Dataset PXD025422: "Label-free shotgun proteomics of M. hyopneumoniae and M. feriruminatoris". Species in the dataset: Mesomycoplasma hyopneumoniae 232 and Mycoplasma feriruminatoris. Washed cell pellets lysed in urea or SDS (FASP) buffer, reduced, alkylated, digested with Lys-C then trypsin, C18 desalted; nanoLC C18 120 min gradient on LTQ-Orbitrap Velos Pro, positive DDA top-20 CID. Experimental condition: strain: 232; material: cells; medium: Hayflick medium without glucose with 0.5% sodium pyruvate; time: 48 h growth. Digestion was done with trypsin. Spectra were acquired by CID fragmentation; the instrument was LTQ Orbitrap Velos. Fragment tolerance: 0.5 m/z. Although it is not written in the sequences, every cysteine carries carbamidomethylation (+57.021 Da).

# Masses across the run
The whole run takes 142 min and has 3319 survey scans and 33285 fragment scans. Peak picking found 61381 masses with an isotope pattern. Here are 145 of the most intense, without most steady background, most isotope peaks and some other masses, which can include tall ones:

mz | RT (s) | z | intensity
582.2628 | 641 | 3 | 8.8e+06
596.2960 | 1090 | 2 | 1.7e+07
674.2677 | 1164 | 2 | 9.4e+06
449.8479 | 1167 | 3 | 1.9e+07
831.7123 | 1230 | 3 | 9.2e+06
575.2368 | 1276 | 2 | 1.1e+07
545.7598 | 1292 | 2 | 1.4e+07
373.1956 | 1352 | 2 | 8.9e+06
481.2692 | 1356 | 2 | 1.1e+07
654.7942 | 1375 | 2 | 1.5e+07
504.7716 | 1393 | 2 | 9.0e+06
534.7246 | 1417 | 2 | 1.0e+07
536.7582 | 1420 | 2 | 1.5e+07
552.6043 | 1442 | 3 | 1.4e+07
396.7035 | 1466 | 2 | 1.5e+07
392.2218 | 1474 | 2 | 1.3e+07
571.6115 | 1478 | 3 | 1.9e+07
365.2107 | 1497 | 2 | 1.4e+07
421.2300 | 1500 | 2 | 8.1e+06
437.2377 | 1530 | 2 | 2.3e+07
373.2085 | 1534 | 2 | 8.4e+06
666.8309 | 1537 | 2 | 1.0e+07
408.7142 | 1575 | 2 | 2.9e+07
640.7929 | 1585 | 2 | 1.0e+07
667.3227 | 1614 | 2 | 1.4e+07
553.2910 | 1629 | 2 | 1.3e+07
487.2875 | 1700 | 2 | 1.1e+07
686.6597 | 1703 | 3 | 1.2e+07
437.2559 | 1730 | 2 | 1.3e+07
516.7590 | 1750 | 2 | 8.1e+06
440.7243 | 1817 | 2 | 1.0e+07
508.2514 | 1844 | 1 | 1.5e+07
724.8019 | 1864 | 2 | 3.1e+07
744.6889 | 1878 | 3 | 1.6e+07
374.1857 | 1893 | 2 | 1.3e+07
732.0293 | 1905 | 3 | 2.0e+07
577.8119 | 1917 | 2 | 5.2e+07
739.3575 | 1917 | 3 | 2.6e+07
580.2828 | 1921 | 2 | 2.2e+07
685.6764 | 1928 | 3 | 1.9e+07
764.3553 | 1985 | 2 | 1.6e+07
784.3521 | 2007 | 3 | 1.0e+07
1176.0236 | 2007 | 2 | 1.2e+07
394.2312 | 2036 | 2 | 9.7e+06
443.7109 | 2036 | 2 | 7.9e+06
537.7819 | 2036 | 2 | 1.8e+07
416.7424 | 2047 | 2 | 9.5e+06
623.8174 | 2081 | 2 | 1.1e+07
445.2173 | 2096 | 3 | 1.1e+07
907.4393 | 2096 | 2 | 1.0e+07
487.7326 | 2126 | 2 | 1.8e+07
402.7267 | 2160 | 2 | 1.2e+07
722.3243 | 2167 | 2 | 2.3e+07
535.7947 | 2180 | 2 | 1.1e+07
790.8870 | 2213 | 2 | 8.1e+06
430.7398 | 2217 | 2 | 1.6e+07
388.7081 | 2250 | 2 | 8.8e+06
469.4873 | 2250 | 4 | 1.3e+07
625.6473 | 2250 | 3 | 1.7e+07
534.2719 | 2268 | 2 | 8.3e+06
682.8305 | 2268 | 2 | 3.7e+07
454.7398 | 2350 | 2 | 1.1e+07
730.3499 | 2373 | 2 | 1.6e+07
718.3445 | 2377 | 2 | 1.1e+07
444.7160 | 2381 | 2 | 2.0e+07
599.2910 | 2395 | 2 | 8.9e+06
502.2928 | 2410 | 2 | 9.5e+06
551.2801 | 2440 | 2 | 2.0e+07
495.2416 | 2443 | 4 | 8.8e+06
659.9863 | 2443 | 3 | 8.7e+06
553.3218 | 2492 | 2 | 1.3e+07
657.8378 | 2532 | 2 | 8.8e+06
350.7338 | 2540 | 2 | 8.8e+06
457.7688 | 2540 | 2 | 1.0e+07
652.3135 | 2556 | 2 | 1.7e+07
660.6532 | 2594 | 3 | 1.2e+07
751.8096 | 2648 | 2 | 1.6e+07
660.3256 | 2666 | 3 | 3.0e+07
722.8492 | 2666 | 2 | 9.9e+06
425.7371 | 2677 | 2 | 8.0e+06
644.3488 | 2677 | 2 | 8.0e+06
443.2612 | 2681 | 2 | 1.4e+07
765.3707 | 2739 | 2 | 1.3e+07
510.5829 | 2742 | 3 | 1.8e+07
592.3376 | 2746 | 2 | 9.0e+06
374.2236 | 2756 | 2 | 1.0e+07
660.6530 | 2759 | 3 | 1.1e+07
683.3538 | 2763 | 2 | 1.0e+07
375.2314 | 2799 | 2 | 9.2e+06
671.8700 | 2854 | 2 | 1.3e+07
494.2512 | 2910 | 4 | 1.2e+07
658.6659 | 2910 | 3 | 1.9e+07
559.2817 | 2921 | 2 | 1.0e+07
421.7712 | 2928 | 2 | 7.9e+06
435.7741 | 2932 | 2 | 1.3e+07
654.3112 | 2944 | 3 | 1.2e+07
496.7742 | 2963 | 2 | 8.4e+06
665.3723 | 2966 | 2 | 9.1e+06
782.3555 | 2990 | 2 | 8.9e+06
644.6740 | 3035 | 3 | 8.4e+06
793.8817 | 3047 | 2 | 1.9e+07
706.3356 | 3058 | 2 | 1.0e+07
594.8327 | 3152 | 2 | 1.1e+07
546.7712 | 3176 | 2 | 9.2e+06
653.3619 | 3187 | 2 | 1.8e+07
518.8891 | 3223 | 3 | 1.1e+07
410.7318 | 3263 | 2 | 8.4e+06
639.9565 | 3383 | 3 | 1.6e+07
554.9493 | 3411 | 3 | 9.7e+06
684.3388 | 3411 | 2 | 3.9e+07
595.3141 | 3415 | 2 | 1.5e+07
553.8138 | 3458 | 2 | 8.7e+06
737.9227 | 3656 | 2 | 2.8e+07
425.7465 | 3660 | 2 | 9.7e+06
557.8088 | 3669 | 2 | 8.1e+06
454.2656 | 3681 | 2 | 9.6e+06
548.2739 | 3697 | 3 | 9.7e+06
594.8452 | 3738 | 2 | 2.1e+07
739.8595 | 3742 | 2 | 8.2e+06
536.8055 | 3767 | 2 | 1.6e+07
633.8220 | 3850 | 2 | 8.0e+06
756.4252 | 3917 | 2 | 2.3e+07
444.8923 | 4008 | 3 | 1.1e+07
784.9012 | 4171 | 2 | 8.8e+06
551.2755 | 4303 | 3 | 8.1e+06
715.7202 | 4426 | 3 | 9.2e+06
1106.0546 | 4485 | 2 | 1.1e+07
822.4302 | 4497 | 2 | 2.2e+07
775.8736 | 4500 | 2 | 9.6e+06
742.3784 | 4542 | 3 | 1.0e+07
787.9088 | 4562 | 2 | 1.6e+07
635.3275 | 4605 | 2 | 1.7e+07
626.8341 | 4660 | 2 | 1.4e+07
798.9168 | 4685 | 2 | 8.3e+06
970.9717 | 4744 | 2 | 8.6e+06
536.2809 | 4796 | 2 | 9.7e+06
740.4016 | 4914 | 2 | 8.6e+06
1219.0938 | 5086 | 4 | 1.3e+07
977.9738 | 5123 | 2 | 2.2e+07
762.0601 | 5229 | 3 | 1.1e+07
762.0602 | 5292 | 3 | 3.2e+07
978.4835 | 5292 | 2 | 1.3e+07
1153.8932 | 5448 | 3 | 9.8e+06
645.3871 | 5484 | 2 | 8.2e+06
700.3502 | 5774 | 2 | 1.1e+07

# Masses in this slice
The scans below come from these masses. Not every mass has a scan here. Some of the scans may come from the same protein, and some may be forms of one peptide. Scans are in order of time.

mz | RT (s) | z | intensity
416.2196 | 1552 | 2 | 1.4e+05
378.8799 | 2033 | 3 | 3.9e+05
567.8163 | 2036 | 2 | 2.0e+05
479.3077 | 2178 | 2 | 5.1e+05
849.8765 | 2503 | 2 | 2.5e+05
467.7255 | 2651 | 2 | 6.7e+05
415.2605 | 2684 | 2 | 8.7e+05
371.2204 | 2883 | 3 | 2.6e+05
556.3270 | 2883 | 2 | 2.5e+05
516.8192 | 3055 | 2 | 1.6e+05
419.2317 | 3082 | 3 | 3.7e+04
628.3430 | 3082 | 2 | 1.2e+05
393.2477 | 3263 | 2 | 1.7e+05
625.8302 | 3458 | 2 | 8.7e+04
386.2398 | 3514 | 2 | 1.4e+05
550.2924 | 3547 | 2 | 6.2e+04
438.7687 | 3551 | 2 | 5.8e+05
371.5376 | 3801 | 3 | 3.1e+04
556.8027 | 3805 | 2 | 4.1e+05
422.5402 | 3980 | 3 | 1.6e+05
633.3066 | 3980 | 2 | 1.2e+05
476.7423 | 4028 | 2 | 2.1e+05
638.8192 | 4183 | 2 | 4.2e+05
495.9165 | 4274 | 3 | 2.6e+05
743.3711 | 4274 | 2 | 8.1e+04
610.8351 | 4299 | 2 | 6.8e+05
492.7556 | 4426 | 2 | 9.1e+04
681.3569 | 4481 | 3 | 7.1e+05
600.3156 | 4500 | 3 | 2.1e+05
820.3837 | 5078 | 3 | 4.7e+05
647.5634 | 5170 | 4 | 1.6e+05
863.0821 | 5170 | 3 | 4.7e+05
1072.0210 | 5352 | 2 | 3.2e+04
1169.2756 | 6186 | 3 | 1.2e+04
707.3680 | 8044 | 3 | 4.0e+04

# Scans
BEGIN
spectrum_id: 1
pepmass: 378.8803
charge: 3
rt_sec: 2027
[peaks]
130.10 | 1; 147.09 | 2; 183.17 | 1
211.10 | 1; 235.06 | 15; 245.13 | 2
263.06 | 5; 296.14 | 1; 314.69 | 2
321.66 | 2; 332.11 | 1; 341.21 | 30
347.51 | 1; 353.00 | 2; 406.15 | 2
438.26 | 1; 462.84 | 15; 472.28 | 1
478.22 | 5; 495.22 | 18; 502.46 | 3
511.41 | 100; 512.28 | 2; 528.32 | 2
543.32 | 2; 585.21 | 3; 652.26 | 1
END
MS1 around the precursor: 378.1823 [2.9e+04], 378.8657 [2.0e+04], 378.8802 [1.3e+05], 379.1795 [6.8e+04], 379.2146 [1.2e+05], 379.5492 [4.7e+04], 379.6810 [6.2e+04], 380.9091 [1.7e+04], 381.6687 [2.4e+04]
Marked peaks: 147.09 (y1) | 462.84 (y8(2+)) | 511.41 (y9(2+)) | 341.21 (y9(3+)) | 495.22 (b9(2+))
Interpretation: IPLGHDNQLK
Conf.: 99%
Protein: DNA 3'-5' helicase (pcrA, Q600N7, Mesomycoplasma hyopneumoniae)

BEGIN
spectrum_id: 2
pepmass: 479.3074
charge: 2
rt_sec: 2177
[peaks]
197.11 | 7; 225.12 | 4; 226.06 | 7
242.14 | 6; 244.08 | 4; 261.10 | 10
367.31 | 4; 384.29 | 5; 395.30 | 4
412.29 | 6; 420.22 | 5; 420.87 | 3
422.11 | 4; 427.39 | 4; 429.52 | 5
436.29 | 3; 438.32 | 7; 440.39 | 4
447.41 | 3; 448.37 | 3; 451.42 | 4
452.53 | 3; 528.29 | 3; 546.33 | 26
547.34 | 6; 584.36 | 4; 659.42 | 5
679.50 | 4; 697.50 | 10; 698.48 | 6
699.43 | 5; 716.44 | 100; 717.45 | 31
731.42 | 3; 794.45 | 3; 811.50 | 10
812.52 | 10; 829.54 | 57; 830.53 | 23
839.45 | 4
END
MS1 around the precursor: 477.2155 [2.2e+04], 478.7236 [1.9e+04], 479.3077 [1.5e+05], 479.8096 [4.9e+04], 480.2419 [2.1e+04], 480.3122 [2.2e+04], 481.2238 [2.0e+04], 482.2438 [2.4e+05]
Marked peaks: 261.10 (y2) | 546.33 (y5) | 659.42 (y6) | 716.44 (y7) | 829.54 (y8) | 242.14 (b2) | 412.29 (b4) | 584.36 (b6) | 697.50 (b7) | 811.50 (b8) | 244.08 (y2-NH3) | 528.29 (y5-H2O) | 812.52 (y8-NH3) | 225.12 (b2-NH3) | 395.30 (b4-NH3) | 679.50 (b7-H2O) | 794.45 (b8-NH3) | 384.29 (a4) | 547.34 (y5 13C) | 717.45 (y7 13C) | 830.53 (y8 13C)
Interpretation: KIGIATINK
Conf.: 99%
Protein: DNA 3'-5' helicase (pcrA, Q600N7, Mesomycoplasma hyopneumoniae)

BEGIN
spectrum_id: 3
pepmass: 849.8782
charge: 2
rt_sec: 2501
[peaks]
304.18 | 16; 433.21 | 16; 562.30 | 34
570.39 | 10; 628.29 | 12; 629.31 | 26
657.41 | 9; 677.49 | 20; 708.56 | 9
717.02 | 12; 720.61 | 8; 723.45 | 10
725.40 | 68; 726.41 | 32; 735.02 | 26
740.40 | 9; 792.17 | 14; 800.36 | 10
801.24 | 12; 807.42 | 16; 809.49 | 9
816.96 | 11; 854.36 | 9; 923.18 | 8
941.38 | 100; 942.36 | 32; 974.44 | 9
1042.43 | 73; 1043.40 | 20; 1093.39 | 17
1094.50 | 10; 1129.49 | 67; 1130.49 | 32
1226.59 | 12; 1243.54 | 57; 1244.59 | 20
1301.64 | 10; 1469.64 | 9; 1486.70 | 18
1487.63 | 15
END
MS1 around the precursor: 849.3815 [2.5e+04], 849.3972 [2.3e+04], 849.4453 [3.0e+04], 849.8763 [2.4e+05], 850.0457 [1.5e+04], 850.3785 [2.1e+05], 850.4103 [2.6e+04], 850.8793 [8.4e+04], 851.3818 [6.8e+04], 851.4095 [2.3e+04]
Marked peaks: 304.18 (y2) | 433.21 (y3) | 562.30 (y4) | 725.40 (y5) | 854.36 (y6) | 941.38 (y7) | 1042.43 (y8) | 1129.49 (y9) | 1243.54 (y10) | 1486.70 (y12) | 800.36 (y13(2+)) | 570.39 (b5) | 657.41 (b6) | 974.44 (b9) | 1226.59 (y10-NH3) | 677.49 (y11-H2O(2+)) | 1469.64 (y12-NH3) | 735.02 (y12-H2O(2+)) | 740.40 (b7-H2O) | 629.31 (a6) | 726.41 (y5 13C) | 942.36 (y7 13C) | 1043.40 (y8 13C) | 1130.49 (y9 13C) | 1244.59 (y10 13C) | 1487.63 (y12 13C)
Interpretation: VLDQNSTSEYEEER
Conf.: 99%
Protein: DNA 3'-5' helicase (pcrA, Q600N7, Mesomycoplasma hyopneumoniae)

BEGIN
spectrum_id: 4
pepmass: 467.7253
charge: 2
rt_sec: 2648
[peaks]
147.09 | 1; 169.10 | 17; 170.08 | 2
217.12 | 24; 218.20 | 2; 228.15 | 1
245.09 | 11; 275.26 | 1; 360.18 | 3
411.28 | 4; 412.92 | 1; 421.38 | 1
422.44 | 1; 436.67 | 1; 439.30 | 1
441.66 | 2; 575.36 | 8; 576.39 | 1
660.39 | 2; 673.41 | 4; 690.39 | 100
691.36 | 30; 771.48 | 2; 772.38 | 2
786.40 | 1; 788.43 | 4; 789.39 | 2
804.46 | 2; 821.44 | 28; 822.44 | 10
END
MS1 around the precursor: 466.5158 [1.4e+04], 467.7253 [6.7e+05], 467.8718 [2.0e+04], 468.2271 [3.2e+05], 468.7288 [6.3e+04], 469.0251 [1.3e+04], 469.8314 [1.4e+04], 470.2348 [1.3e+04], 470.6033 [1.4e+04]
Marked peaks: 275.26 (y2) | 575.36 (y4) | 690.39 (y5) | 821.44 (y6) | 411.28 (y6(2+)) | 245.09 (b2) | 360.18 (b3) | 660.39 (b5) | 788.43 (b6) | 673.41 (y5-NH3) | 804.46 (y6-NH3) | 771.48 (b6-NH3) | 217.12 (a2) | 576.39 (y4 13C) | 691.36 (y5 13C) | 789.39 (b6 13C) | 822.44 (y6 13C)
Interpretation: IMDNWQK
Conf.: 99%
Protein: DNA 3'-5' helicase (pcrA, Q600N7, Mesomycoplasma hyopneumoniae)

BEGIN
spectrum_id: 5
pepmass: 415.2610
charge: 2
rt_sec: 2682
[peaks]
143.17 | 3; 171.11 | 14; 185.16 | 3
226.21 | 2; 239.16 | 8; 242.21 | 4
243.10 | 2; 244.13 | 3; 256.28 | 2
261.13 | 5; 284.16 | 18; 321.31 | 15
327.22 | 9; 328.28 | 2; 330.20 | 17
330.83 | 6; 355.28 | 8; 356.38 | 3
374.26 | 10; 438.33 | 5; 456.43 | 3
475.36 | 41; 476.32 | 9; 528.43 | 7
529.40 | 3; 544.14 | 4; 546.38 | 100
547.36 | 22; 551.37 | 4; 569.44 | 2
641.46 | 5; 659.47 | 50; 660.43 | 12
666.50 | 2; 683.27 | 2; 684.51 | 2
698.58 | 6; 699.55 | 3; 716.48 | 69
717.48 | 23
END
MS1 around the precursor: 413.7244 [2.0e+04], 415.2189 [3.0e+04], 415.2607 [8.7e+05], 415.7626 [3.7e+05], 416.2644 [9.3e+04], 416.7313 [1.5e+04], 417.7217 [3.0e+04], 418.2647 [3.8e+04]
Against scan 2, the neutral mass is about 128.09 Da lighter. Recurring here: that scan's y2, y5, y6 and y7. Moved by the same mass: that scan's b4 to 284.16 (b3 here), b6 to 456.43 (b5 here), b7 to 569.44 (b6 here).
Marked peaks: 261.13 (y2) | 374.26 (y3) | 475.36 (y4) | 546.38 (y5) | 659.47 (y6) | 330.20 (y6(2+)) | 716.48 (y7) | 171.11 (b2) | 284.16 (b3) | 355.28 (b4) | 456.43 (b5) | 569.44 (b6) | 244.13 (y2-NH3) | 528.43 (y5-H2O) | 641.46 (y6-H2O) | 321.31 (y6-H2O(2+)) | 438.33 (b5-H2O) | 551.37 (b6-H2O) | 666.50 (b7-NH3) | 143.17 (a2) | 256.28 (a3) | 476.32 (y4 13C) | 547.36 (y5 13C) | 660.43 (y6 13C) | 717.48 (y7 13C)
Interpretation: IGIATINK
Conf.: 99%
Protein: DNA 3'-5' helicase (pcrA, Q600N7, Mesomycoplasma hyopneumoniae)

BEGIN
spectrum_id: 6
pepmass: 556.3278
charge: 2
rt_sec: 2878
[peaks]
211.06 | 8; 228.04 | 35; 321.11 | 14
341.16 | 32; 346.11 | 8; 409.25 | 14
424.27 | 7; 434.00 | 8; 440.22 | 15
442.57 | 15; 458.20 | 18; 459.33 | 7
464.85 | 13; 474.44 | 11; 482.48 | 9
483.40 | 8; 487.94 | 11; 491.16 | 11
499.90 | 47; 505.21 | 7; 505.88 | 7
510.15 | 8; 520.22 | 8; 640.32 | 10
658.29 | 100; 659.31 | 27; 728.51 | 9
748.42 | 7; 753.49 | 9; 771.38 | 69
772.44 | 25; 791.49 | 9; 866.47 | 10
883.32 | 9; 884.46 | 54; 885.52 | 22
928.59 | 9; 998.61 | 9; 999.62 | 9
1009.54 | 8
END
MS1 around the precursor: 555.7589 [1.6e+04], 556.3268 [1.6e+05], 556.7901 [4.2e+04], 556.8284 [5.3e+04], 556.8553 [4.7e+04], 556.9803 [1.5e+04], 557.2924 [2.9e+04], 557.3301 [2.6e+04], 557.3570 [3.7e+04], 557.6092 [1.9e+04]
Marked peaks: 321.11 (y3) | 458.20 (y4) | 658.29 (y6) | 771.38 (y7) | 884.46 (y8) | 998.61 (y9) | 499.90 (y9(2+)) | 228.04 (b2) | 341.16 (b3) | 791.49 (b7) | 440.22 (y4-H2O) | 640.32 (y6-H2O) | 866.47 (y8-H2O) | 211.06 (b2-NH3) | 459.33 (y4 13C) | 659.31 (y6 13C) | 772.44 (y7 13C) | 885.52 (y8 13C)
Interpretation: INLLTVHSSK
Conf.: 99%
Protein: DNA 3'-5' helicase (pcrA, Q600N7, Mesomycoplasma hyopneumoniae)

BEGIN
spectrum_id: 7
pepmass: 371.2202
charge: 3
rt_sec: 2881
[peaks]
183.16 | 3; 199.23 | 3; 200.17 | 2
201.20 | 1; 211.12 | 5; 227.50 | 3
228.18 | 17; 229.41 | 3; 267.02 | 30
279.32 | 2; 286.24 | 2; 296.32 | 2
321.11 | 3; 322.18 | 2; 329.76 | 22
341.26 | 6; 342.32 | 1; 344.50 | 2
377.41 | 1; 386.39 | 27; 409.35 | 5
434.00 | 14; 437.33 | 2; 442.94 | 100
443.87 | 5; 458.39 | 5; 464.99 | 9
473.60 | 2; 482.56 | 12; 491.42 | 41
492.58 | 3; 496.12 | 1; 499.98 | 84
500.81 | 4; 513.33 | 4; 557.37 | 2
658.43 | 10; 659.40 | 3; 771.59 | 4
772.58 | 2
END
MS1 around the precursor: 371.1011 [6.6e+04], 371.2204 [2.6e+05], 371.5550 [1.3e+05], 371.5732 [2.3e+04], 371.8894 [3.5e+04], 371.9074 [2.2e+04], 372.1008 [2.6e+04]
The same neutral mass as scan 6, in a different charge state and at about the same time. Recurring here: scan 6's b2, b3, y4, y6, y7 and y9(2+).
Marked peaks: 458.39 (y4) | 557.37 (y5) | 658.43 (y6) | 329.76 (y6(2+)) | 771.59 (y7) | 386.39 (y7(2+)) | 442.94 (y8(2+)) | 499.98 (y9(2+)) | 228.18 (b2) | 341.26 (b3) | 434.00 (y8-H2O(2+)) | 211.12 (b2-NH3) | 659.40 (y6 13C) | 772.58 (y7 13C)
Interpretation: INLLTVHSSK
Conf.: 99%
Protein: DNA 3'-5' helicase (pcrA, Q600N7, Mesomycoplasma hyopneumoniae)

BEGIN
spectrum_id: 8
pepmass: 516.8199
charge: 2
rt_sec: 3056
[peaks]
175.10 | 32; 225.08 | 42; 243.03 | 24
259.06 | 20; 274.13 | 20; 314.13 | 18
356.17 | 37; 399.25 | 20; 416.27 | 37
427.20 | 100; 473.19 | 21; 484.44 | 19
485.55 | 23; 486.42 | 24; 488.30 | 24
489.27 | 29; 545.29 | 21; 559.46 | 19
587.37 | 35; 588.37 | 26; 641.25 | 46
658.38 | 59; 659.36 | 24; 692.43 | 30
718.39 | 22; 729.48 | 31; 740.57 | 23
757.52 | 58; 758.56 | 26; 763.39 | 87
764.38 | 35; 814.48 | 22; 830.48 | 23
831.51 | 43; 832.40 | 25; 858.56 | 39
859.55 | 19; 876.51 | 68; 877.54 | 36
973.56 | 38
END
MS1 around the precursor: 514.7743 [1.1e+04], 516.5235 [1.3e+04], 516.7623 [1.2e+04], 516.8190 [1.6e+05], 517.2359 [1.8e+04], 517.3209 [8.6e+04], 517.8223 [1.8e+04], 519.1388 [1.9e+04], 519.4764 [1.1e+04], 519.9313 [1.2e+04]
Marked peaks: 175.10 (y1) | 545.29 (y5) | 692.43 (y6) | 763.39 (y7) | 876.51 (y8) | 488.30 (b4) | 587.37 (b5) | 658.38 (b6) | 757.52 (b7) | 858.56 (b8) | 259.06 (y2-NH3) | 830.48 (a8) | 659.36 (b6 13C) | 758.56 (b7 13C) | 764.38 (y7 13C) | 877.54 (y8 13C)
Interpretation: RLAFVAVTR
Conf.: 99%
Protein: DNA 3'-5' helicase (pcrA, Q600N7, Mesomycoplasma hyopneumoniae)

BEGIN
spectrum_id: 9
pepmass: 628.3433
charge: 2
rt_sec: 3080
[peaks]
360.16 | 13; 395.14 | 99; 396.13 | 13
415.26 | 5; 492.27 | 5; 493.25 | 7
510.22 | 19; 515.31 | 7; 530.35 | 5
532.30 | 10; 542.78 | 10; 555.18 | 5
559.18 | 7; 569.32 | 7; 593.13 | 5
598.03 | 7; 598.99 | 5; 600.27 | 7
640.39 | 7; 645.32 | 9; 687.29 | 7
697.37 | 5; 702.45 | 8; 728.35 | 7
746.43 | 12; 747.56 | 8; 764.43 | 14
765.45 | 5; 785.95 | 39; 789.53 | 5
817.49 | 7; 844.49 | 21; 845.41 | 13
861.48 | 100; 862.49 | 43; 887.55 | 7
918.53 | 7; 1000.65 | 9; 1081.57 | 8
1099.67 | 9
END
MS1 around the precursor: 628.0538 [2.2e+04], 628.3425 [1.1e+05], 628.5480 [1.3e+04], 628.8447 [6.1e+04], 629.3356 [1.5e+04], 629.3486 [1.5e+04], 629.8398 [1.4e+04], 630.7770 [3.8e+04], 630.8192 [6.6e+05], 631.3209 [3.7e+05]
Marked peaks: 395.14 (y3) | 510.22 (y4) | 887.55 (y7) | 1000.65 (y8) | 1099.67 (y9) | 532.30 (b4) | 645.32 (b5) | 746.43 (b6) | 861.48 (b7) | 918.53 (b8) | 1081.57 (b9) | 493.25 (y4-NH3) | 515.31 (b4-NH3) | 728.35 (b6-H2O) | 844.49 (b7-NH3) | 396.13 (y3 13C) | 747.56 (b6 13C) | 845.41 (b7-NH3 13C) | 862.49 (b7 13C)
Interpretation: RVLYITN[+0.9840]GYR
Conf.: 99%
Protein: DNA 3'-5' helicase (pcrA, Q600N7, Mesomycoplasma hyopneumoniae)

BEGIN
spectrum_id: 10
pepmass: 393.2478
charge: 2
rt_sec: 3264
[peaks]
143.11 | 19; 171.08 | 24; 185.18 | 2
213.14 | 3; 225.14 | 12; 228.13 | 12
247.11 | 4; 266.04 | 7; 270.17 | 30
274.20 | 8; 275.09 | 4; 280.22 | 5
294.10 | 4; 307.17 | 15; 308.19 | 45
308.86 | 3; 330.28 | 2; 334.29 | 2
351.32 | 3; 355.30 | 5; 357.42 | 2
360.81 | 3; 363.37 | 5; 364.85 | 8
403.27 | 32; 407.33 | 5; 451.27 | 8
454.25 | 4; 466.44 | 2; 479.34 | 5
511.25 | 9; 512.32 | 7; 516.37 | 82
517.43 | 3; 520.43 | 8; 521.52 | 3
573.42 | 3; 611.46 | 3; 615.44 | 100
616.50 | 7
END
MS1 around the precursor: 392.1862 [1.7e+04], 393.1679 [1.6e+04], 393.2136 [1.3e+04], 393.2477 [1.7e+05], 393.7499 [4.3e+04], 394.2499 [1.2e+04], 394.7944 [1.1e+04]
Marked peaks: 274.20 (y2) | 403.27 (y3) | 516.37 (y4) | 615.44 (y5) | 308.19 (y5(2+)) | 364.85 (y6(2+)) | 171.08 (b2) | 270.17 (b3) | 611.46 (b6) | 143.11 (a2) | 355.30 (a4) | 517.43 (y4 13C) | 616.50 (y5 13C)
Interpretation: GIVLEVR
Conf.: 95%
Protein: DNA 3'-5' helicase (pcrA, Q600N7, Mesomycoplasma hyopneumoniae)

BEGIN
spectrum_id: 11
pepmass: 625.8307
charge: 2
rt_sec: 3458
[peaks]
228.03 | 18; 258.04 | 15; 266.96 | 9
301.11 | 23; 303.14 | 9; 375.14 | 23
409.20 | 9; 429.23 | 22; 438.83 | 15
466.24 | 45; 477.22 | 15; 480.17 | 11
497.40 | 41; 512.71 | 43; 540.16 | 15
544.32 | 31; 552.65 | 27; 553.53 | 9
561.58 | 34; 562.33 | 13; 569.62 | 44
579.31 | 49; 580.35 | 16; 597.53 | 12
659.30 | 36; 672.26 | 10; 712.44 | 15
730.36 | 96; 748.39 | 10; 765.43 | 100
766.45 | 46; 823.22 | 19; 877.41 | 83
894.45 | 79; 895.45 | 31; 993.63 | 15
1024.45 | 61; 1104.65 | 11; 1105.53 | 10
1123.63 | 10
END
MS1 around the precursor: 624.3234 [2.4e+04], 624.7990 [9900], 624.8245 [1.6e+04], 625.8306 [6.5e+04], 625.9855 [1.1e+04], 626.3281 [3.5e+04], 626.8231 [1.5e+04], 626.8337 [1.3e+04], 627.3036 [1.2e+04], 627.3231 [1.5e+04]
Marked peaks: 303.14 (y2) | 466.24 (y3) | 579.31 (y4) | 765.43 (y5) | 894.45 (y6) | 993.63 (y7) | 497.40 (y7(2+)) | 597.53 (y9(2+)) | 258.04 (b3) | 672.26 (b6) | 748.39 (y5-NH3) | 438.83 (y6-H2O(2+)) | 1104.65 (b9 or y8-H2O) | 580.35 (y4 13C) | 766.45 (y5 13C) | 895.45 (y6 13C)
Interpretation: GAEVEWIYRK
Conf.: 99%
Protein: DNA 3'-5' helicase (pcrA, Q600N7, Mesomycoplasma hyopneumoniae)

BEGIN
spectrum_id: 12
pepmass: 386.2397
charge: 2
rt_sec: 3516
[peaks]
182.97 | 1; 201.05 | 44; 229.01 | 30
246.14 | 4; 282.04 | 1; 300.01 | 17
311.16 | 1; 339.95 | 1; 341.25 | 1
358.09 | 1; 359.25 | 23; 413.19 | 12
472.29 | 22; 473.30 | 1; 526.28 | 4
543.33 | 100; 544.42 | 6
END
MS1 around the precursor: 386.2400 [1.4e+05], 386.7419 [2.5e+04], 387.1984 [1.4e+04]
Marked peaks: 246.14 (y2) | 359.25 (y3) | 472.29 (y4) | 543.33 (y5) | 229.01 (b2) | 300.01 (b3) | 413.19 (b4) | 201.05 (a2) | 473.30 (y4 13C) | 544.42 (y5 13C)
Interpretation: DIAILAR
Conf.: 99%
Protein: DNA 3'-5' helicase (pcrA, Q600N7, Mesomycoplasma hyopneumoniae)

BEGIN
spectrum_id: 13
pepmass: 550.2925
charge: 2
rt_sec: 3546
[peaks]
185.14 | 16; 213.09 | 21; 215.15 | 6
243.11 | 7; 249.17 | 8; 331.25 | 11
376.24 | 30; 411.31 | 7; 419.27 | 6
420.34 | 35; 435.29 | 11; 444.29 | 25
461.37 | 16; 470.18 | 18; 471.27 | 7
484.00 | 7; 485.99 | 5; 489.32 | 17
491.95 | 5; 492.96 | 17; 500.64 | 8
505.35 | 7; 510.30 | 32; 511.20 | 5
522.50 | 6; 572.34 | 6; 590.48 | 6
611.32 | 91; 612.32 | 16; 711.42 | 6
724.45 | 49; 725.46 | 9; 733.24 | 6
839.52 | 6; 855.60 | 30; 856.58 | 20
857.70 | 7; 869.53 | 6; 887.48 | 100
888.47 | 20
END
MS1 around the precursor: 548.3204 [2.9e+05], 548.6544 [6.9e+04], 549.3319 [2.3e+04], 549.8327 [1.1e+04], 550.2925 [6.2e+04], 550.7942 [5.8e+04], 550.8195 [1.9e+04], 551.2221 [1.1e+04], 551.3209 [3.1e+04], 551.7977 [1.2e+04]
Against scan 9, the neutral mass is about 156.10 Da lighter. Shared peaks include that scan's y4 and y7. Moved by the same mass: scan 9's b4 to 376.24 (b3 here), b5 to 489.32 (b4 here), b6 to 590.48 (b5 here).
Marked peaks: 510.30 (y4) | 611.32 (y5) | 724.45 (y6) | 887.48 (y7) | 444.29 (y7(2+)) | 213.09 (b2) | 376.24 (b3) | 489.32 (b4) | 590.48 (b5) | 869.53 (y7-H2O) | 435.29 (y7-H2O(2+)) | 572.34 (b5-H2O) | 185.14 (a2) | 461.37 (a4) | 511.20 (y4 13C) | 612.32 (y5 13C) | 725.46 (y6 13C) | 888.47 (y7 13C)
Interpretation: VLYITN[+0.9840]GYR
Conf.: 95%
Protein: DNA 3'-5' helicase (pcrA, Q600N7, Mesomycoplasma hyopneumoniae)

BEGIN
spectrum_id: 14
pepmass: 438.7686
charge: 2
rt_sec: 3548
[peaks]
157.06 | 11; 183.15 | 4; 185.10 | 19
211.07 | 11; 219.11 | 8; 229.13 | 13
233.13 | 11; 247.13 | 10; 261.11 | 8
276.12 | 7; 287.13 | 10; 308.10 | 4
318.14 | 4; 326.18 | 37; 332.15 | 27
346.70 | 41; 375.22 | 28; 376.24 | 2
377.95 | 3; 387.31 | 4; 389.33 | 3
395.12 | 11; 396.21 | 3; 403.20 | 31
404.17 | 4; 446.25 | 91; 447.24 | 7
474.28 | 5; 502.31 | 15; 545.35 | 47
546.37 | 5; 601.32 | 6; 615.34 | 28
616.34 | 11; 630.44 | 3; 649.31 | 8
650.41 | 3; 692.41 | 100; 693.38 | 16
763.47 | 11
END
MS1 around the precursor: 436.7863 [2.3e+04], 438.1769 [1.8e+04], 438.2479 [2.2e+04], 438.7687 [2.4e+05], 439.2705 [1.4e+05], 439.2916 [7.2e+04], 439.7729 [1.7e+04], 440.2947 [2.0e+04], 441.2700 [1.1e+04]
Against scan 8, the neutral mass is about 156.10 Da lighter. The peaks in common include scan 8's y5, y6 and y7. Moved by the same mass: scan 8's b4 to 332.15 (b3 here), b6 to 502.31 (b5 here), b7 to 601.32 (b6 here).
Marked peaks: 276.12 (y2) | 375.22 (y3) | 446.25 (y4) | 545.35 (y5) | 692.41 (y6) | 346.70 (y6(2+)) | 763.47 (y7) | 185.10 (b2) | 332.15 (b3) | 502.31 (b5) | 601.32 (b6) | 474.28 (a5) | 157.06 (y1-H2O or a2) | 376.24 (y3 13C) | 447.24 (y4 13C) | 546.37 (y5 13C) | 693.38 (y6 13C)
Interpretation: LAFVAVTR
Conf.: 99%
Protein: DNA 3'-5' helicase (pcrA, Q600N7, Mesomycoplasma hyopneumoniae)

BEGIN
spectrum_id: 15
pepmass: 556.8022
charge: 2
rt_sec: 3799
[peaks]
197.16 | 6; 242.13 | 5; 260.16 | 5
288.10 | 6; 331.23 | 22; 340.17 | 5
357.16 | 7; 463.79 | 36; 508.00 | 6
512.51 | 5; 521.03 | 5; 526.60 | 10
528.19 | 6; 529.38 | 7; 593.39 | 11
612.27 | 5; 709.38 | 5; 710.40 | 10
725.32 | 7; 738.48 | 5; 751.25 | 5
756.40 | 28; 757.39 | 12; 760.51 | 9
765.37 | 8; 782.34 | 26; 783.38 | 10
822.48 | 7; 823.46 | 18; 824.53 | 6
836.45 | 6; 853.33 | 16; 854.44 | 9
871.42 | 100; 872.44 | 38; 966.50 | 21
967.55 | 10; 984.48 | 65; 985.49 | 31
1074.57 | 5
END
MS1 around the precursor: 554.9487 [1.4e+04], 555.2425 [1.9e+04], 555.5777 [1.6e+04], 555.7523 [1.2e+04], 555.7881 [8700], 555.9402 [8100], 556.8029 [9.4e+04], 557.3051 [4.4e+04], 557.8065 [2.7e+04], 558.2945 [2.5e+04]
Marked peaks: 260.16 (y2) | 331.23 (y3) | 593.39 (y5) | 756.40 (y6) | 871.42 (y7) | 984.48 (y8) | 357.16 (b3) | 782.34 (b6) | 853.33 (b7) | 966.50 (b8) | 738.48 (y6-H2O) | 340.17 (b3-NH3) | 765.37 (b6-NH3) | 836.45 (b7-NH3) | 757.39 (y6 13C) | 783.38 (b6 13C) | 872.44 (y7 13C) | 967.55 (b8 13C) | 985.49 (y8 13C)
Interpretation: KIDYFDAIK
Conf.: 99%
Protein: DNA 3'-5' helicase (pcrA, Q600N7, Mesomycoplasma hyopneumoniae)

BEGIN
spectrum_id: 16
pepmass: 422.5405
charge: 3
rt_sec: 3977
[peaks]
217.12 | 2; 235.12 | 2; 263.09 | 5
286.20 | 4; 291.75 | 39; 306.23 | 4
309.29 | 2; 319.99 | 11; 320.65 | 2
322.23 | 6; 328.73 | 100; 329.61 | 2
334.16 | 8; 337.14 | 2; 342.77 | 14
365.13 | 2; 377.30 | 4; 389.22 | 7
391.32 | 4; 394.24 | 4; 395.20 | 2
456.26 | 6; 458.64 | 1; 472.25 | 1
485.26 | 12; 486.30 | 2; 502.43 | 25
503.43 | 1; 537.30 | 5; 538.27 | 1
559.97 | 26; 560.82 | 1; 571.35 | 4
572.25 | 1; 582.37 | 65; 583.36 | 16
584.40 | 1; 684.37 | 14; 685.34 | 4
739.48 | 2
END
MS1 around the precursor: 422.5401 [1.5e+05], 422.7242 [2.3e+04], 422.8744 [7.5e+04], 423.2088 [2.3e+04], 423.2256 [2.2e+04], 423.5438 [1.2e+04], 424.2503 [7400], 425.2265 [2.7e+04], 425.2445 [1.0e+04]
Marked peaks: 322.23 (y2) | 485.26 (y3) | 582.37 (y4) | 291.75 (y4(2+)) | 502.43 (y8(2+)) | 559.97 (y9(2+)) | 263.09 (b2) | 571.35 (b5) | 286.20 (b5(2+)) | 684.37 (b6) | 342.77 (b6(2+)) | 391.32 (b7(2+)) | 537.30 (b9-H2O(2+)) | 486.30 (y3 13C) | 572.25 (b5 13C) | 583.36 (y4 13C) | 685.34 (b6 13C)
Interpretation: FDGHNIPYFR
Conf.: 99%
Protein: DNA 3'-5' helicase (pcrA, Q600N7, Mesomycoplasma hyopneumoniae)

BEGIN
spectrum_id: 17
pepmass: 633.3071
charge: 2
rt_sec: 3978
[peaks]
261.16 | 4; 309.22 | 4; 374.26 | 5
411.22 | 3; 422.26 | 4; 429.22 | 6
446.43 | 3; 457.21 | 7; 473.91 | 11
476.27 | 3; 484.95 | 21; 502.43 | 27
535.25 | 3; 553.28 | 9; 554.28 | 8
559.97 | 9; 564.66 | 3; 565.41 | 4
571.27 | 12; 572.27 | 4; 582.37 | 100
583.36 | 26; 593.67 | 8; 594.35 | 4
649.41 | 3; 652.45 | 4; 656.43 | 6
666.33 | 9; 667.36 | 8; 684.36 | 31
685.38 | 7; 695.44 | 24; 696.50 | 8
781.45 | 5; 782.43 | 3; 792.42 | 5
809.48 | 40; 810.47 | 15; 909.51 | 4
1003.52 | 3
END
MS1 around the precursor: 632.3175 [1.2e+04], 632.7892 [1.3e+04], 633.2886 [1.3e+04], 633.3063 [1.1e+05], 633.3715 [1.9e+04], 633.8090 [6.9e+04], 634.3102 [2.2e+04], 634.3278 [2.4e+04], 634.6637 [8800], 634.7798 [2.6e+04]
The same neutral mass as scan 16, at another charge and at about the same time. Shared peaks include scan 16's b5, b6, y4, y8(2+) and y9(2+).
Marked peaks: 582.37 (y4) | 695.44 (y5) | 809.48 (y6) | 473.91 (y7(2+)) | 1003.52 (y8) | 502.43 (y8(2+)) | 559.97 (y9(2+)) | 457.21 (b4) | 571.27 (b5) | 684.36 (b6) | 781.45 (b7) | 565.41 (y4-NH3) | 792.42 (y6-NH3) | 553.28 (b5-H2O) | 666.33 (b6-H2O) | 429.22 (a4) | 656.43 (a6) | 572.27 (b5 13C) | 583.36 (y4 13C) | 685.38 (b6 13C) | 696.50 (y5 13C) | 782.43 (b7 13C) | 810.47 (y6 13C)
Interpretation: FDGHNIPYFR
Conf.: 99%
Protein: DNA 3'-5' helicase (pcrA, Q600N7, Mesomycoplasma hyopneumoniae)

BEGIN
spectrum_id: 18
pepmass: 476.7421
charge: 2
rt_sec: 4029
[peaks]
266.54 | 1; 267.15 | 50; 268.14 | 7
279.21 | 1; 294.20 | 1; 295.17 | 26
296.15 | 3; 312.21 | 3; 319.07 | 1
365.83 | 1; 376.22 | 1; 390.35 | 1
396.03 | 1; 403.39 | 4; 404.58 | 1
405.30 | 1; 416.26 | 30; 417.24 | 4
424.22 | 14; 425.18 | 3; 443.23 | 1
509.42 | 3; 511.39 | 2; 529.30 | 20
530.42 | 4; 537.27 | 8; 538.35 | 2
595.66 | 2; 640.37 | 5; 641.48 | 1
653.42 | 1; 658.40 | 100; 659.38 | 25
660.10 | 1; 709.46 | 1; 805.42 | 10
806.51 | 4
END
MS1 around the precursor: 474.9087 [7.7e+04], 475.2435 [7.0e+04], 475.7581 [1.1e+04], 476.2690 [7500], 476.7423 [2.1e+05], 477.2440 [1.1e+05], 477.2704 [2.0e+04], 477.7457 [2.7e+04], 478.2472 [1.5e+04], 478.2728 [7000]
Marked peaks: 416.26 (y4) | 529.30 (y5) | 658.40 (y6) | 805.42 (y7) | 403.39 (y7(2+)) | 295.17 (b2) | 424.22 (b3) | 537.27 (b4) | 640.37 (y6-H2O) | 267.15 (a2) | 417.24 (y4 13C) | 425.18 (b3 13C) | 530.42 (y5 13C) | 538.35 (b4 13C) | 641.48 (y6-H2O 13C) | 659.38 (y6 13C)
Interpretation: FFEIPGDK
Conf.: 99%
Protein: DNA 3'-5' helicase (pcrA, Q600N7, Mesomycoplasma hyopneumoniae)

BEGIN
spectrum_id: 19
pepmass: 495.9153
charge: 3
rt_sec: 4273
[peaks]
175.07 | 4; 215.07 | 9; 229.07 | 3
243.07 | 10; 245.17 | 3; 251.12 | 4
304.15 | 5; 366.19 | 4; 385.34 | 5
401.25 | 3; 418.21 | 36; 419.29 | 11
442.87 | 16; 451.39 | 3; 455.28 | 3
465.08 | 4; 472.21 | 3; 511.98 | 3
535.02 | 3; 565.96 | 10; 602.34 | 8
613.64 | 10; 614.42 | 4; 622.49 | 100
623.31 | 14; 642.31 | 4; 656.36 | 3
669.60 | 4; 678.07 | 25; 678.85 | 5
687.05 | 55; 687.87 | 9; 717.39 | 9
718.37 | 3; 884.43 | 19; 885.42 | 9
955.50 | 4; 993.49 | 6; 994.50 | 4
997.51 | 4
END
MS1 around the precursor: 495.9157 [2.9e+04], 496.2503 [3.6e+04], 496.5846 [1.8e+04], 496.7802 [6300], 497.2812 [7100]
Marked peaks: 175.07 (y1) | 304.15 (y2) | 418.21 (y3) | 245.17 (y4(2+)) | 602.34 (y5) | 717.39 (y6) | 993.49 (y8) | 565.96 (y9(2+)) | 622.49 (y10(2+)) | 687.05 (y11(2+)) | 243.07 (b2) | 385.34 (b6(2+)) | 884.43 (b7) | 442.87 (b7(2+)) | 997.51 (b8) | 535.02 (b9(2+)) | 656.36 (b11(2+)) | 401.25 (y3-NH3) | 472.21 (y4-NH3) | 678.07 (y11-H2O(2+)) | 215.07 (a2) | 613.64 (y10-H2O(2+) or y10-NH3(2+)) | 419.29 (y3 13C) | 718.37 (y6 13C) | 885.42 (b7 13C) | 994.50 (y8 13C)
Interpretation: IEIHFEDLANER
Conf.: 99%
Protein: DNA 3'-5' helicase (pcrA, Q600N7, Mesomycoplasma hyopneumoniae)

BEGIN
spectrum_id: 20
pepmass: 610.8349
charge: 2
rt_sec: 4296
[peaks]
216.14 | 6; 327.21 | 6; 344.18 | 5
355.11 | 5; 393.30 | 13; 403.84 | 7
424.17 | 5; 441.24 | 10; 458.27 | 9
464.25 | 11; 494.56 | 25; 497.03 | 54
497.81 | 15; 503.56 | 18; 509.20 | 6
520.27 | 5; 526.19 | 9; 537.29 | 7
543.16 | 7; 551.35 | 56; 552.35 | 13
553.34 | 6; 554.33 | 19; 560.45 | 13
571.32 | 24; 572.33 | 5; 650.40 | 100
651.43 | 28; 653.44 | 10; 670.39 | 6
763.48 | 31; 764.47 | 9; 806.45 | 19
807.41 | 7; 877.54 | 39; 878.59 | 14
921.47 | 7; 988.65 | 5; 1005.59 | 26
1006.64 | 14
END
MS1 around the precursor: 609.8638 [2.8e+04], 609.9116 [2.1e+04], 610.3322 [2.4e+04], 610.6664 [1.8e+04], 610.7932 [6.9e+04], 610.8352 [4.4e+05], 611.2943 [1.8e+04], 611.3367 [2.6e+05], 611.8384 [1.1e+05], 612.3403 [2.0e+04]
Marked peaks: 393.30 (y3) | 464.25 (y4) | 551.35 (y5) | 650.40 (y6) | 763.48 (y7) | 877.54 (y8) | 1005.59 (y9) | 503.56 (y9(2+)) | 560.45 (y10(2+)) | 216.14 (b2) | 344.18 (b3) | 458.27 (b4) | 571.32 (b5) | 670.39 (b6) | 988.65 (y9-NH3) | 327.21 (b3-NH3) | 441.24 (b4-NH3) | 554.33 (b5-NH3) | 653.44 (b6-NH3) | 552.35 (y5 13C) | 572.33 (b5 13C) | 651.43 (y6 13C) | 764.47 (y7 13C) | 878.59 (y8 13C) | 1006.64 (y9 13C)
Interpretation: TNQNIVSAFVK
Conf.: 99%
Protein: DNA 3'-5' helicase (pcrA, Q600N7, Mesomycoplasma hyopneumoniae)

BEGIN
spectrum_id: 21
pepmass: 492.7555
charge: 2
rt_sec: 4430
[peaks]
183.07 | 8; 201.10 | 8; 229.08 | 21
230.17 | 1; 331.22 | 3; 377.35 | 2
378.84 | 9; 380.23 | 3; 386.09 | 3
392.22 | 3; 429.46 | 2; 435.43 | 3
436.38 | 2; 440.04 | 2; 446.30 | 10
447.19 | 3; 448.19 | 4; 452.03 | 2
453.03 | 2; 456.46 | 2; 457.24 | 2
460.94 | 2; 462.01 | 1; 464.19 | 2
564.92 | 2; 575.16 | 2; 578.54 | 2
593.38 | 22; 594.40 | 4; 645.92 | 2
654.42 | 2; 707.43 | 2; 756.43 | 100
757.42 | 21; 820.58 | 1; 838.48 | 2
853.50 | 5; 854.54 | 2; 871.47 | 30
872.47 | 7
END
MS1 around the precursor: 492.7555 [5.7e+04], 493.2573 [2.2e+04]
Compared with scan 15, this peptide measures about 128.09 Da lighter. The peaks in common include that scan's y3, y5, y6 and y7. Moved by the same mass: scan 15's b3 to 229.08 (b2 here), b6 to 654.42 (b5 here), b8 to 838.48 (b7 here).
Marked peaks: 331.22 (y3) | 446.30 (y4) | 593.38 (y5) | 756.43 (y6) | 378.84 (y6(2+)) | 871.47 (y7) | 229.08 (b2) | 392.22 (b3) | 654.42 (b5) | 838.48 (b7) | 853.50 (y7-H2O) | 201.10 (a2) | 447.19 (y4 13C) | 594.40 (y5 13C) | 757.42 (y6 13C) | 854.54 (y7-H2O 13C) | 872.47 (y7 13C)
Interpretation: IDYFDAIK
Conf.: 99%
Protein: DNA 3'-5' helicase (pcrA, Q600N7, Mesomycoplasma hyopneumoniae)

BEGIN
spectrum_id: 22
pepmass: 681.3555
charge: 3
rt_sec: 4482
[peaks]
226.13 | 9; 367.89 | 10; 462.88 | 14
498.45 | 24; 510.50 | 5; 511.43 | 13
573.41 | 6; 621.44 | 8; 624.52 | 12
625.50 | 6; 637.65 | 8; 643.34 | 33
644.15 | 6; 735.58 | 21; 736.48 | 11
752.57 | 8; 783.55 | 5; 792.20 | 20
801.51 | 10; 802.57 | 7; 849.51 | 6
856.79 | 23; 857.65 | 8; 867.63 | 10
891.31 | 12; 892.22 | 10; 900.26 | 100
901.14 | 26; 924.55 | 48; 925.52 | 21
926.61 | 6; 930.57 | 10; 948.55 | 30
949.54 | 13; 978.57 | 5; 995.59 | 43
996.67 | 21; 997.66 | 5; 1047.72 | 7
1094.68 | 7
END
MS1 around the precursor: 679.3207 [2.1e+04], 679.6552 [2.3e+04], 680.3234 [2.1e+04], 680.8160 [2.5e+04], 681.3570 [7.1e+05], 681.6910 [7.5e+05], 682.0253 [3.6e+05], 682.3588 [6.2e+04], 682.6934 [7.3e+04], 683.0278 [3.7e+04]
Marked peaks: 511.43 (y4) | 624.52 (y5) | 752.57 (y6) | 867.63 (y7) | 924.55 (y8) | 462.88 (y8(2+)) | 995.59 (y9) | 498.45 (y9(2+)) | 1094.68 (y10) | 621.44 (y11(2+)) | 735.58 (y13(2+)) | 792.20 (y14(2+)) | 856.79 (y15(2+)) | 900.26 (y16(2+)) | 643.34 (y17(3+)) | 573.41 (b5) | 801.51 (b7) | 1047.72 (b9) | 849.51 (y7-H2O) | 978.57 (y9-NH3) | 226.13 (b2-H2O) | 930.57 (b8-H2O) | 948.55 (b8 or b17(2+)) | 625.50 (y5 13C) | 925.52 (y8 13C) | 996.67 (y9 13C)
Interpretation: DKSEIVEFVAGDQINHLK
Conf.: 99%
Protein: DNA 3'-5' helicase (pcrA, Q600N7, Mesomycoplasma hyopneumoniae)

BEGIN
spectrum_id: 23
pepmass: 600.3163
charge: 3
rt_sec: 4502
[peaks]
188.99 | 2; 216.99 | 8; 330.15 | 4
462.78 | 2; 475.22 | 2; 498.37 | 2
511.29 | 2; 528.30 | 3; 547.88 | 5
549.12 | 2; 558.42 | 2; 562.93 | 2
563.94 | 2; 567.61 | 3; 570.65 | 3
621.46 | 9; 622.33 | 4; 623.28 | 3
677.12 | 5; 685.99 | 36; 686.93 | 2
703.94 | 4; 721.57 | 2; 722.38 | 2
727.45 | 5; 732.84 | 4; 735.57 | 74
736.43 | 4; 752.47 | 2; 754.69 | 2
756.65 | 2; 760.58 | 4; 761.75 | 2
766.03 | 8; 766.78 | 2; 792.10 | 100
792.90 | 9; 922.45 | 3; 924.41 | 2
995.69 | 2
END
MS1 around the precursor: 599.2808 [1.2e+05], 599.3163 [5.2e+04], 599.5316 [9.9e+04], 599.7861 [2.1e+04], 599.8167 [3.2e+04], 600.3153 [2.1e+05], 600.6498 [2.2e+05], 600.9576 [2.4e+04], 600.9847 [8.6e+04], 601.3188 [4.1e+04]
Compared with scan 22, the neutral mass is about 243.12 Da lighter. The peaks in common include scan 22's y6, y8, y8(2+), y9, y9(2+), y11(2+), y13(2+) and y14(2+). Moved by the same mass: that scan's b5 to 330.15 (b3 here), b7 to 558.42 (b5 here).
Marked peaks: 511.29 (y4) | 752.47 (y6) | 924.41 (y8) | 462.78 (y8(2+)) | 995.69 (y9) | 498.37 (y9(2+)) | 547.88 (y10(2+)) | 621.46 (y11(2+)) | 685.99 (y12(2+)) | 735.57 (y13(2+)) | 792.10 (y14(2+)) | 216.99 (b2) | 330.15 (b3) | 558.42 (b5) | 188.99 (a2)
Interpretation: SEIVEFVAGDQINHLK
Conf.: 99%
Protein: DNA 3'-5' helicase (pcrA, Q600N7, Mesomycoplasma hyopneumoniae)

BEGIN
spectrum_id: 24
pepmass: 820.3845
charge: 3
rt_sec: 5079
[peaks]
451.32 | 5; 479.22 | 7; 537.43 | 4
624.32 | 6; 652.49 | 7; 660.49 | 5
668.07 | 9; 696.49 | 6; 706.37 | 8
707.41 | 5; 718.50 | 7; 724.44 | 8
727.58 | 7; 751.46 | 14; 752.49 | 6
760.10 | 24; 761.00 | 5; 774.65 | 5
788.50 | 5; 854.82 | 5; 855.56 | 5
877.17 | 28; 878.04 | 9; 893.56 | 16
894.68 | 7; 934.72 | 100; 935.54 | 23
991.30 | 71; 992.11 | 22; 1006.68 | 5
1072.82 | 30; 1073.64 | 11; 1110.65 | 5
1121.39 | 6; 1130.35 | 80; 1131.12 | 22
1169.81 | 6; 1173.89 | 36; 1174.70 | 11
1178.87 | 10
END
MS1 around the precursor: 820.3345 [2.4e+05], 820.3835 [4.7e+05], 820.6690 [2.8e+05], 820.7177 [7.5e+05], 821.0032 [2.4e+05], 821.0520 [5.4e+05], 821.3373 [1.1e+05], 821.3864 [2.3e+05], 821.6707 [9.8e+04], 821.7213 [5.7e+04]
Marked peaks: 706.37 (y6) | 1110.65 (y9) | 624.32 (y10(2+)) | 668.07 (y11(2+)) | 724.44 (y12(2+)) | 760.10 (y13(2+)) | 877.17 (y15(2+)) | 934.72 (y16(2+)) | 991.30 (y17(2+)) | 1072.82 (y18(2+)) | 1130.35 (y19(2+)) | 1173.89 (y20(2+)) | 479.22 (b4)
Interpretation: LSDYLDYAAISHFEQTESQNK
Conf.: 99%
Protein: DNA 3'-5' helicase (pcrA, Q600N7, Mesomycoplasma hyopneumoniae)

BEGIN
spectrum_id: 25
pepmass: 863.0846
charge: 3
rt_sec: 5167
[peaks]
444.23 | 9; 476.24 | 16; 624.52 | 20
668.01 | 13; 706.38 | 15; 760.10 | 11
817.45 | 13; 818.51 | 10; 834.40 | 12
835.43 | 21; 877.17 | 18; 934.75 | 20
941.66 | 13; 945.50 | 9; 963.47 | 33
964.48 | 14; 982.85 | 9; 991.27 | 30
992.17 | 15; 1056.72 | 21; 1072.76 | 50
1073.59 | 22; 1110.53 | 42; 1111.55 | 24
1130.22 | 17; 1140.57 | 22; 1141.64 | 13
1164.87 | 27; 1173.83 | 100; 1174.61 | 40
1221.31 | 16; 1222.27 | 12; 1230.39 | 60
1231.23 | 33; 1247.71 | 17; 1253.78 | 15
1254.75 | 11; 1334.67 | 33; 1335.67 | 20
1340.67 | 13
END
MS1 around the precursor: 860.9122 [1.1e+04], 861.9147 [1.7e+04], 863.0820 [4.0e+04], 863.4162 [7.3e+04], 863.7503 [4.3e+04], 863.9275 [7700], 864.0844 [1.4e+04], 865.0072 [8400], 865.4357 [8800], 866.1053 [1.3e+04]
Compared with scan 24, the neutral mass is about 128.10 Da heavier. Shared peaks include that scan's y11(2+), y13(2+), y15(2+), y16(2+), y17(2+), y18(2+), y19(2+) and y20(2+).
Marked peaks: 476.24 (y4) | 706.38 (y6) | 834.40 (y7) | 963.47 (y8) | 1110.53 (y9) | 1247.71 (y10) | 624.52 (y10(2+)) | 1334.67 (y11) | 668.01 (y11(2+)) | 760.10 (y13(2+)) | 877.17 (y15(2+)) | 934.75 (y16(2+)) | 991.27 (y17(2+)) | 1072.76 (y18(2+)) | 1130.22 (y19(2+)) | 1173.83 (y20(2+)) | 1230.39 (y21(2+)) | 444.23 (b4) | 835.43 (b7) | 1140.57 (b10) | 1253.78 (b11) | 1340.67 (b12) | 941.66 (b16(2+)) | 1056.72 (b18(2+)) | 945.50 (y8-H2O) | 817.45 (b7-H2O or y7-NH3) | 1221.31 (b21(2+) or y21-H2O(2+)) | 964.48 (y8 13C) | 1111.55 (y9 13C) | 1141.64 (b10 13C) | 1254.75 (b11 13C) | 1335.67 (y11 13C)
Interpretation: KLSDYLDYAAISHFEQTESQNK
Conf.: 99%
Protein: DNA 3'-5' helicase (pcrA, Q600N7, Mesomycoplasma hyopneumoniae)

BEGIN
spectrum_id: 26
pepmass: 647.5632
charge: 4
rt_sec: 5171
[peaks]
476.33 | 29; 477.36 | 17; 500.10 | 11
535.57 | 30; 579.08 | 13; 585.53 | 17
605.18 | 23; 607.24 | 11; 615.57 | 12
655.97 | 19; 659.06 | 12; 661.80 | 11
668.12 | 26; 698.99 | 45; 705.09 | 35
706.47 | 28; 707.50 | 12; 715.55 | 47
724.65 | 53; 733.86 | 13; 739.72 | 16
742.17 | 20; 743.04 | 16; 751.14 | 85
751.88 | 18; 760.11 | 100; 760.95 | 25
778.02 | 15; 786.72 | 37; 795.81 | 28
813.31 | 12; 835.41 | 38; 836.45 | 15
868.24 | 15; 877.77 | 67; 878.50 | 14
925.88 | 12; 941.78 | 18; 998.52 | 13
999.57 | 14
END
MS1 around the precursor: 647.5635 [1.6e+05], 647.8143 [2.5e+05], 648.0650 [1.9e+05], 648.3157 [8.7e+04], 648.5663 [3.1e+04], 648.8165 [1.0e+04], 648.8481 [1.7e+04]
The same neutral mass as scan 25, in a different charge state and at about the same time. Recurring here: that scan's b7, b16(2+), y4, y6, y11(2+) and y13(2+).
Marked peaks: 476.33 (y4) | 605.18 (y5) | 706.47 (y6) | 668.12 (y11(2+)) | 724.65 (y12(2+)) | 760.11 (y13(2+)) | 795.81 (y14(2+)) | 607.24 (b5) | 835.41 (b7) | 998.52 (b8) | 500.10 (b8(2+)) | 535.57 (b9(2+)) | 739.72 (b13(2+)) | 813.31 (b14(2+)) | 877.77 (b15(2+)) | 941.78 (b16(2+)) | 705.09 (b18(3+)) | 715.55 (y18(3+) or y12-H2O(2+)) | 707.50 (y6 13C) | 836.45 (b7 13C)
Interpretation: KLSDYLDYAAISHFEQTESQNK
Conf.: 99%
Protein: DNA 3'-5' helicase (pcrA, Q600N7, Mesomycoplasma hyopneumoniae)

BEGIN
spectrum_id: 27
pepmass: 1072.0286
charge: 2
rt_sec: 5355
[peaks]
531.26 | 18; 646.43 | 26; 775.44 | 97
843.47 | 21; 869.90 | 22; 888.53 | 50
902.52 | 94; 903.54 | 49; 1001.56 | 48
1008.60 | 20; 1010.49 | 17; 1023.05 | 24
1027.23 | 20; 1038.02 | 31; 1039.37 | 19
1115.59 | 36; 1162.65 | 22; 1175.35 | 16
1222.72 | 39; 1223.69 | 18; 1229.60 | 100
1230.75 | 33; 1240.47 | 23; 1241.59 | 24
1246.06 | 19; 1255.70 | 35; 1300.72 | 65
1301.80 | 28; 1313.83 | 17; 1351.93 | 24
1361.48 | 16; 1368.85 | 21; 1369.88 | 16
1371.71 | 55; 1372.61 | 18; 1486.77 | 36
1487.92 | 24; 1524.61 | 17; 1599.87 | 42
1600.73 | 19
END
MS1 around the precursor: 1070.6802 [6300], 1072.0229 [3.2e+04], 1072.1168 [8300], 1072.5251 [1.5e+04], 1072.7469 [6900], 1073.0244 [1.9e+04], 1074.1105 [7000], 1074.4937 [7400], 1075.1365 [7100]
Marked peaks: 531.26 (y4) | 646.43 (y5) | 775.44 (y6) | 888.53 (y7) | 1001.56 (y8) | 1115.59 (y9) | 1229.60 (y10) | 1300.72 (y11) | 1371.71 (y12) | 1486.77 (y13) | 1599.87 (y14) | 843.47 (b8) | 1255.70 (b12) | 1368.85 (b13) | 1010.49 (b10-H2O) | 1230.75 (y10 13C) | 1301.80 (y11 13C) | 1369.88 (b13 13C) | 1372.61 (y12 13C) | 1487.92 (y13 13C) | 1600.73 (y14 13C)
Interpretation: STQNILDAANNLIEN[+0.9840]NQNR
Conf.: 70%
Alternatives: STQNILDAANNLIENN[+0.9840]QNR (10%); STQNILDAANNLIENNQN[+0.9840]R (10%)
Same sequence; the site is what is uncertain.
Protein: DNA 3'-5' helicase (pcrA, Q600N7, Mesomycoplasma hyopneumoniae)

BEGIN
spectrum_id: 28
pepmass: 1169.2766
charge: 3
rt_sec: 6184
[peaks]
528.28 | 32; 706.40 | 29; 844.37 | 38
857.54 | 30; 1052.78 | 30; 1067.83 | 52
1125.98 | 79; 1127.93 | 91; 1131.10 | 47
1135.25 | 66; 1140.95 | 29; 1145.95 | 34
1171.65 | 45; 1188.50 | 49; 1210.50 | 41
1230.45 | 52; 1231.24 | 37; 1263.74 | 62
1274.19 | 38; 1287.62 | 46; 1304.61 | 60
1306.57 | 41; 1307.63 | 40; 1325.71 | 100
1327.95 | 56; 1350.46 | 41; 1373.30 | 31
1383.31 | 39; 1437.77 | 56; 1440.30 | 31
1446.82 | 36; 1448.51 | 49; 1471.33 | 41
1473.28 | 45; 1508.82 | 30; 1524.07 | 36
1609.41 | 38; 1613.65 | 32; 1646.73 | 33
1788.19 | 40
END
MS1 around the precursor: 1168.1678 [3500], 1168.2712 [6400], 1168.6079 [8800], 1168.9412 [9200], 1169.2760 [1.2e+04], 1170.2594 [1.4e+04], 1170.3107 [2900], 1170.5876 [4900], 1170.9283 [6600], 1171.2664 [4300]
Marked peaks: nothing assigned
Interpretation: no reliable match

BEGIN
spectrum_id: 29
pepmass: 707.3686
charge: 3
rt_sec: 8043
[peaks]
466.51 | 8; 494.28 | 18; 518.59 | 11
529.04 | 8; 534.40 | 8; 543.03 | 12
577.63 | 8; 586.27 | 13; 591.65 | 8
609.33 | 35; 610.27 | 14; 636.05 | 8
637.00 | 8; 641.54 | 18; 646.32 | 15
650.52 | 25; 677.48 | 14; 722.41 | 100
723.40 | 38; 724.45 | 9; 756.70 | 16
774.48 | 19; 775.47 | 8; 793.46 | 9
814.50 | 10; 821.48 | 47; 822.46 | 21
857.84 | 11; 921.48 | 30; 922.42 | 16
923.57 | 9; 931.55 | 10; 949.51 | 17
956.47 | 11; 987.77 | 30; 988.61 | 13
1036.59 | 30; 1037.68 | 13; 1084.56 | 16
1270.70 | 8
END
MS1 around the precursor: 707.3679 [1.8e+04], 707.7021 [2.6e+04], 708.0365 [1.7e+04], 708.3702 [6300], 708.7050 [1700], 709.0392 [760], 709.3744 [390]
Marked peaks: 494.28 (y4) | 609.33 (y5) | 722.41 (y6) | 821.48 (y7) | 949.51 (y8) | 1036.59 (y9) | 646.32 (b5) | 774.48 (b6) | 921.48 (b7) | 1084.56 (b8) | 543.03 (b8(2+)) | 586.27 (b9(2+)) | 650.52 (b10(2+)) | 756.70 (b12(2+)) | 857.84 (b14(2+)) | 987.77 (b16(2+)) | 466.51 (y8-H2O(2+)) | 641.54 (b10-H2O(2+)) | 610.27 (y5 13C) | 723.40 (y6 13C) | 775.47 (b6 13C) | 822.46 (y7 13C) | 922.42 (b7 13C) | 1037.68 (y9 13C)
Interpretation: KPCIFQFYSQVLDSFLK
Conf.: 99%
Protein: DNA 3'-5' helicase (pcrA, Q600N7, Mesomycoplasma hyopneumoniae)

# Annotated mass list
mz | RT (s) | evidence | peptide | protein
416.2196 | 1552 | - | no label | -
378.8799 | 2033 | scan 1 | IPLGHDNQLK | pcrA
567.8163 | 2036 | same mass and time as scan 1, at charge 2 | IPLGHDNQLK | pcrA
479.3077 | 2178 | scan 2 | KIGIATINK | pcrA
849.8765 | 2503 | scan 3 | VLDQNSTSEYEEER | pcrA
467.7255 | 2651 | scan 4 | IMDNWQK | pcrA
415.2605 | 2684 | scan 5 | IGIATINK | pcrA
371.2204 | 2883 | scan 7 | INLLTVHSSK | pcrA
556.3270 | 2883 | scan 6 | INLLTVHSSK | pcrA
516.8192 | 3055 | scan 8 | RLAFVAVTR | pcrA
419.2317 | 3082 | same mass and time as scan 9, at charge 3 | RVLYITN[+0.9840]GYR | pcrA
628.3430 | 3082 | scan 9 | RVLYITN[+0.9840]GYR | pcrA
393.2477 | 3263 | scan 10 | GIVLEVR | pcrA
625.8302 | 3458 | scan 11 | GAEVEWIYRK | pcrA
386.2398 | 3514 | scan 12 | DIAILAR | pcrA
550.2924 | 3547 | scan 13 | VLYITN[+0.9840]GYR | pcrA
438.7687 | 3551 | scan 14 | LAFVAVTR | pcrA
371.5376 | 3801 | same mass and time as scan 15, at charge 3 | KIDYFDAIK | pcrA
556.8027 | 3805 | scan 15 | KIDYFDAIK | pcrA
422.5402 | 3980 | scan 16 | FDGHNIPYFR | pcrA
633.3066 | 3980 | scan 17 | FDGHNIPYFR | pcrA
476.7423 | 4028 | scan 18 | FFEIPGDK | pcrA
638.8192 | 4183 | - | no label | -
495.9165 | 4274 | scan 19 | IEIHFEDLANER | pcrA
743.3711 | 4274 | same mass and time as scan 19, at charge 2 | IEIHFEDLANER | pcrA
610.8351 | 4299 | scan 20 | TNQNIVSAFVK | pcrA
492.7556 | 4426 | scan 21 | IDYFDAIK | pcrA
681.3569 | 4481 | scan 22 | DKSEIVEFVAGDQINHLK | pcrA
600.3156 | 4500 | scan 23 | SEIVEFVAGDQINHLK | pcrA
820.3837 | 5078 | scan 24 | LSDYLDYAAISHFEQTESQNK | pcrA
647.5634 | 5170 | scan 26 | KLSDYLDYAAISHFEQTESQNK | pcrA
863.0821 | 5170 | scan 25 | KLSDYLDYAAISHFEQTESQNK | pcrA
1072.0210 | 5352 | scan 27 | STQNILDAANNLIEN[+0.9840]NQNR (site uncertain) | pcrA
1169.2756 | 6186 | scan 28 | no label | -
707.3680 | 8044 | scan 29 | KPCIFQFYSQVLDSFLK | pcrA

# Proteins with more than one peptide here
- Scans 1, 2, 3, 4, 5, 6, 7, 8, 9, 10, 11, 12, 13, 14, 15, 16, 17, 18, 19, 20, 21, 22, 23, 24, 25, 26, 27 and 29: 25 peptides of DNA 3'-5' helicase (pcrA, Q600N7, Mesomycoplasma hyopneumoniae). These scans cover residues 314-332, 345-366, 380-386, 398-407, 447-455, 488-497, 519-544, 562-568, 574-605, 627-649, 652-661, 675-685, 711-728, 732-738 and 746-753 of its 769 residues.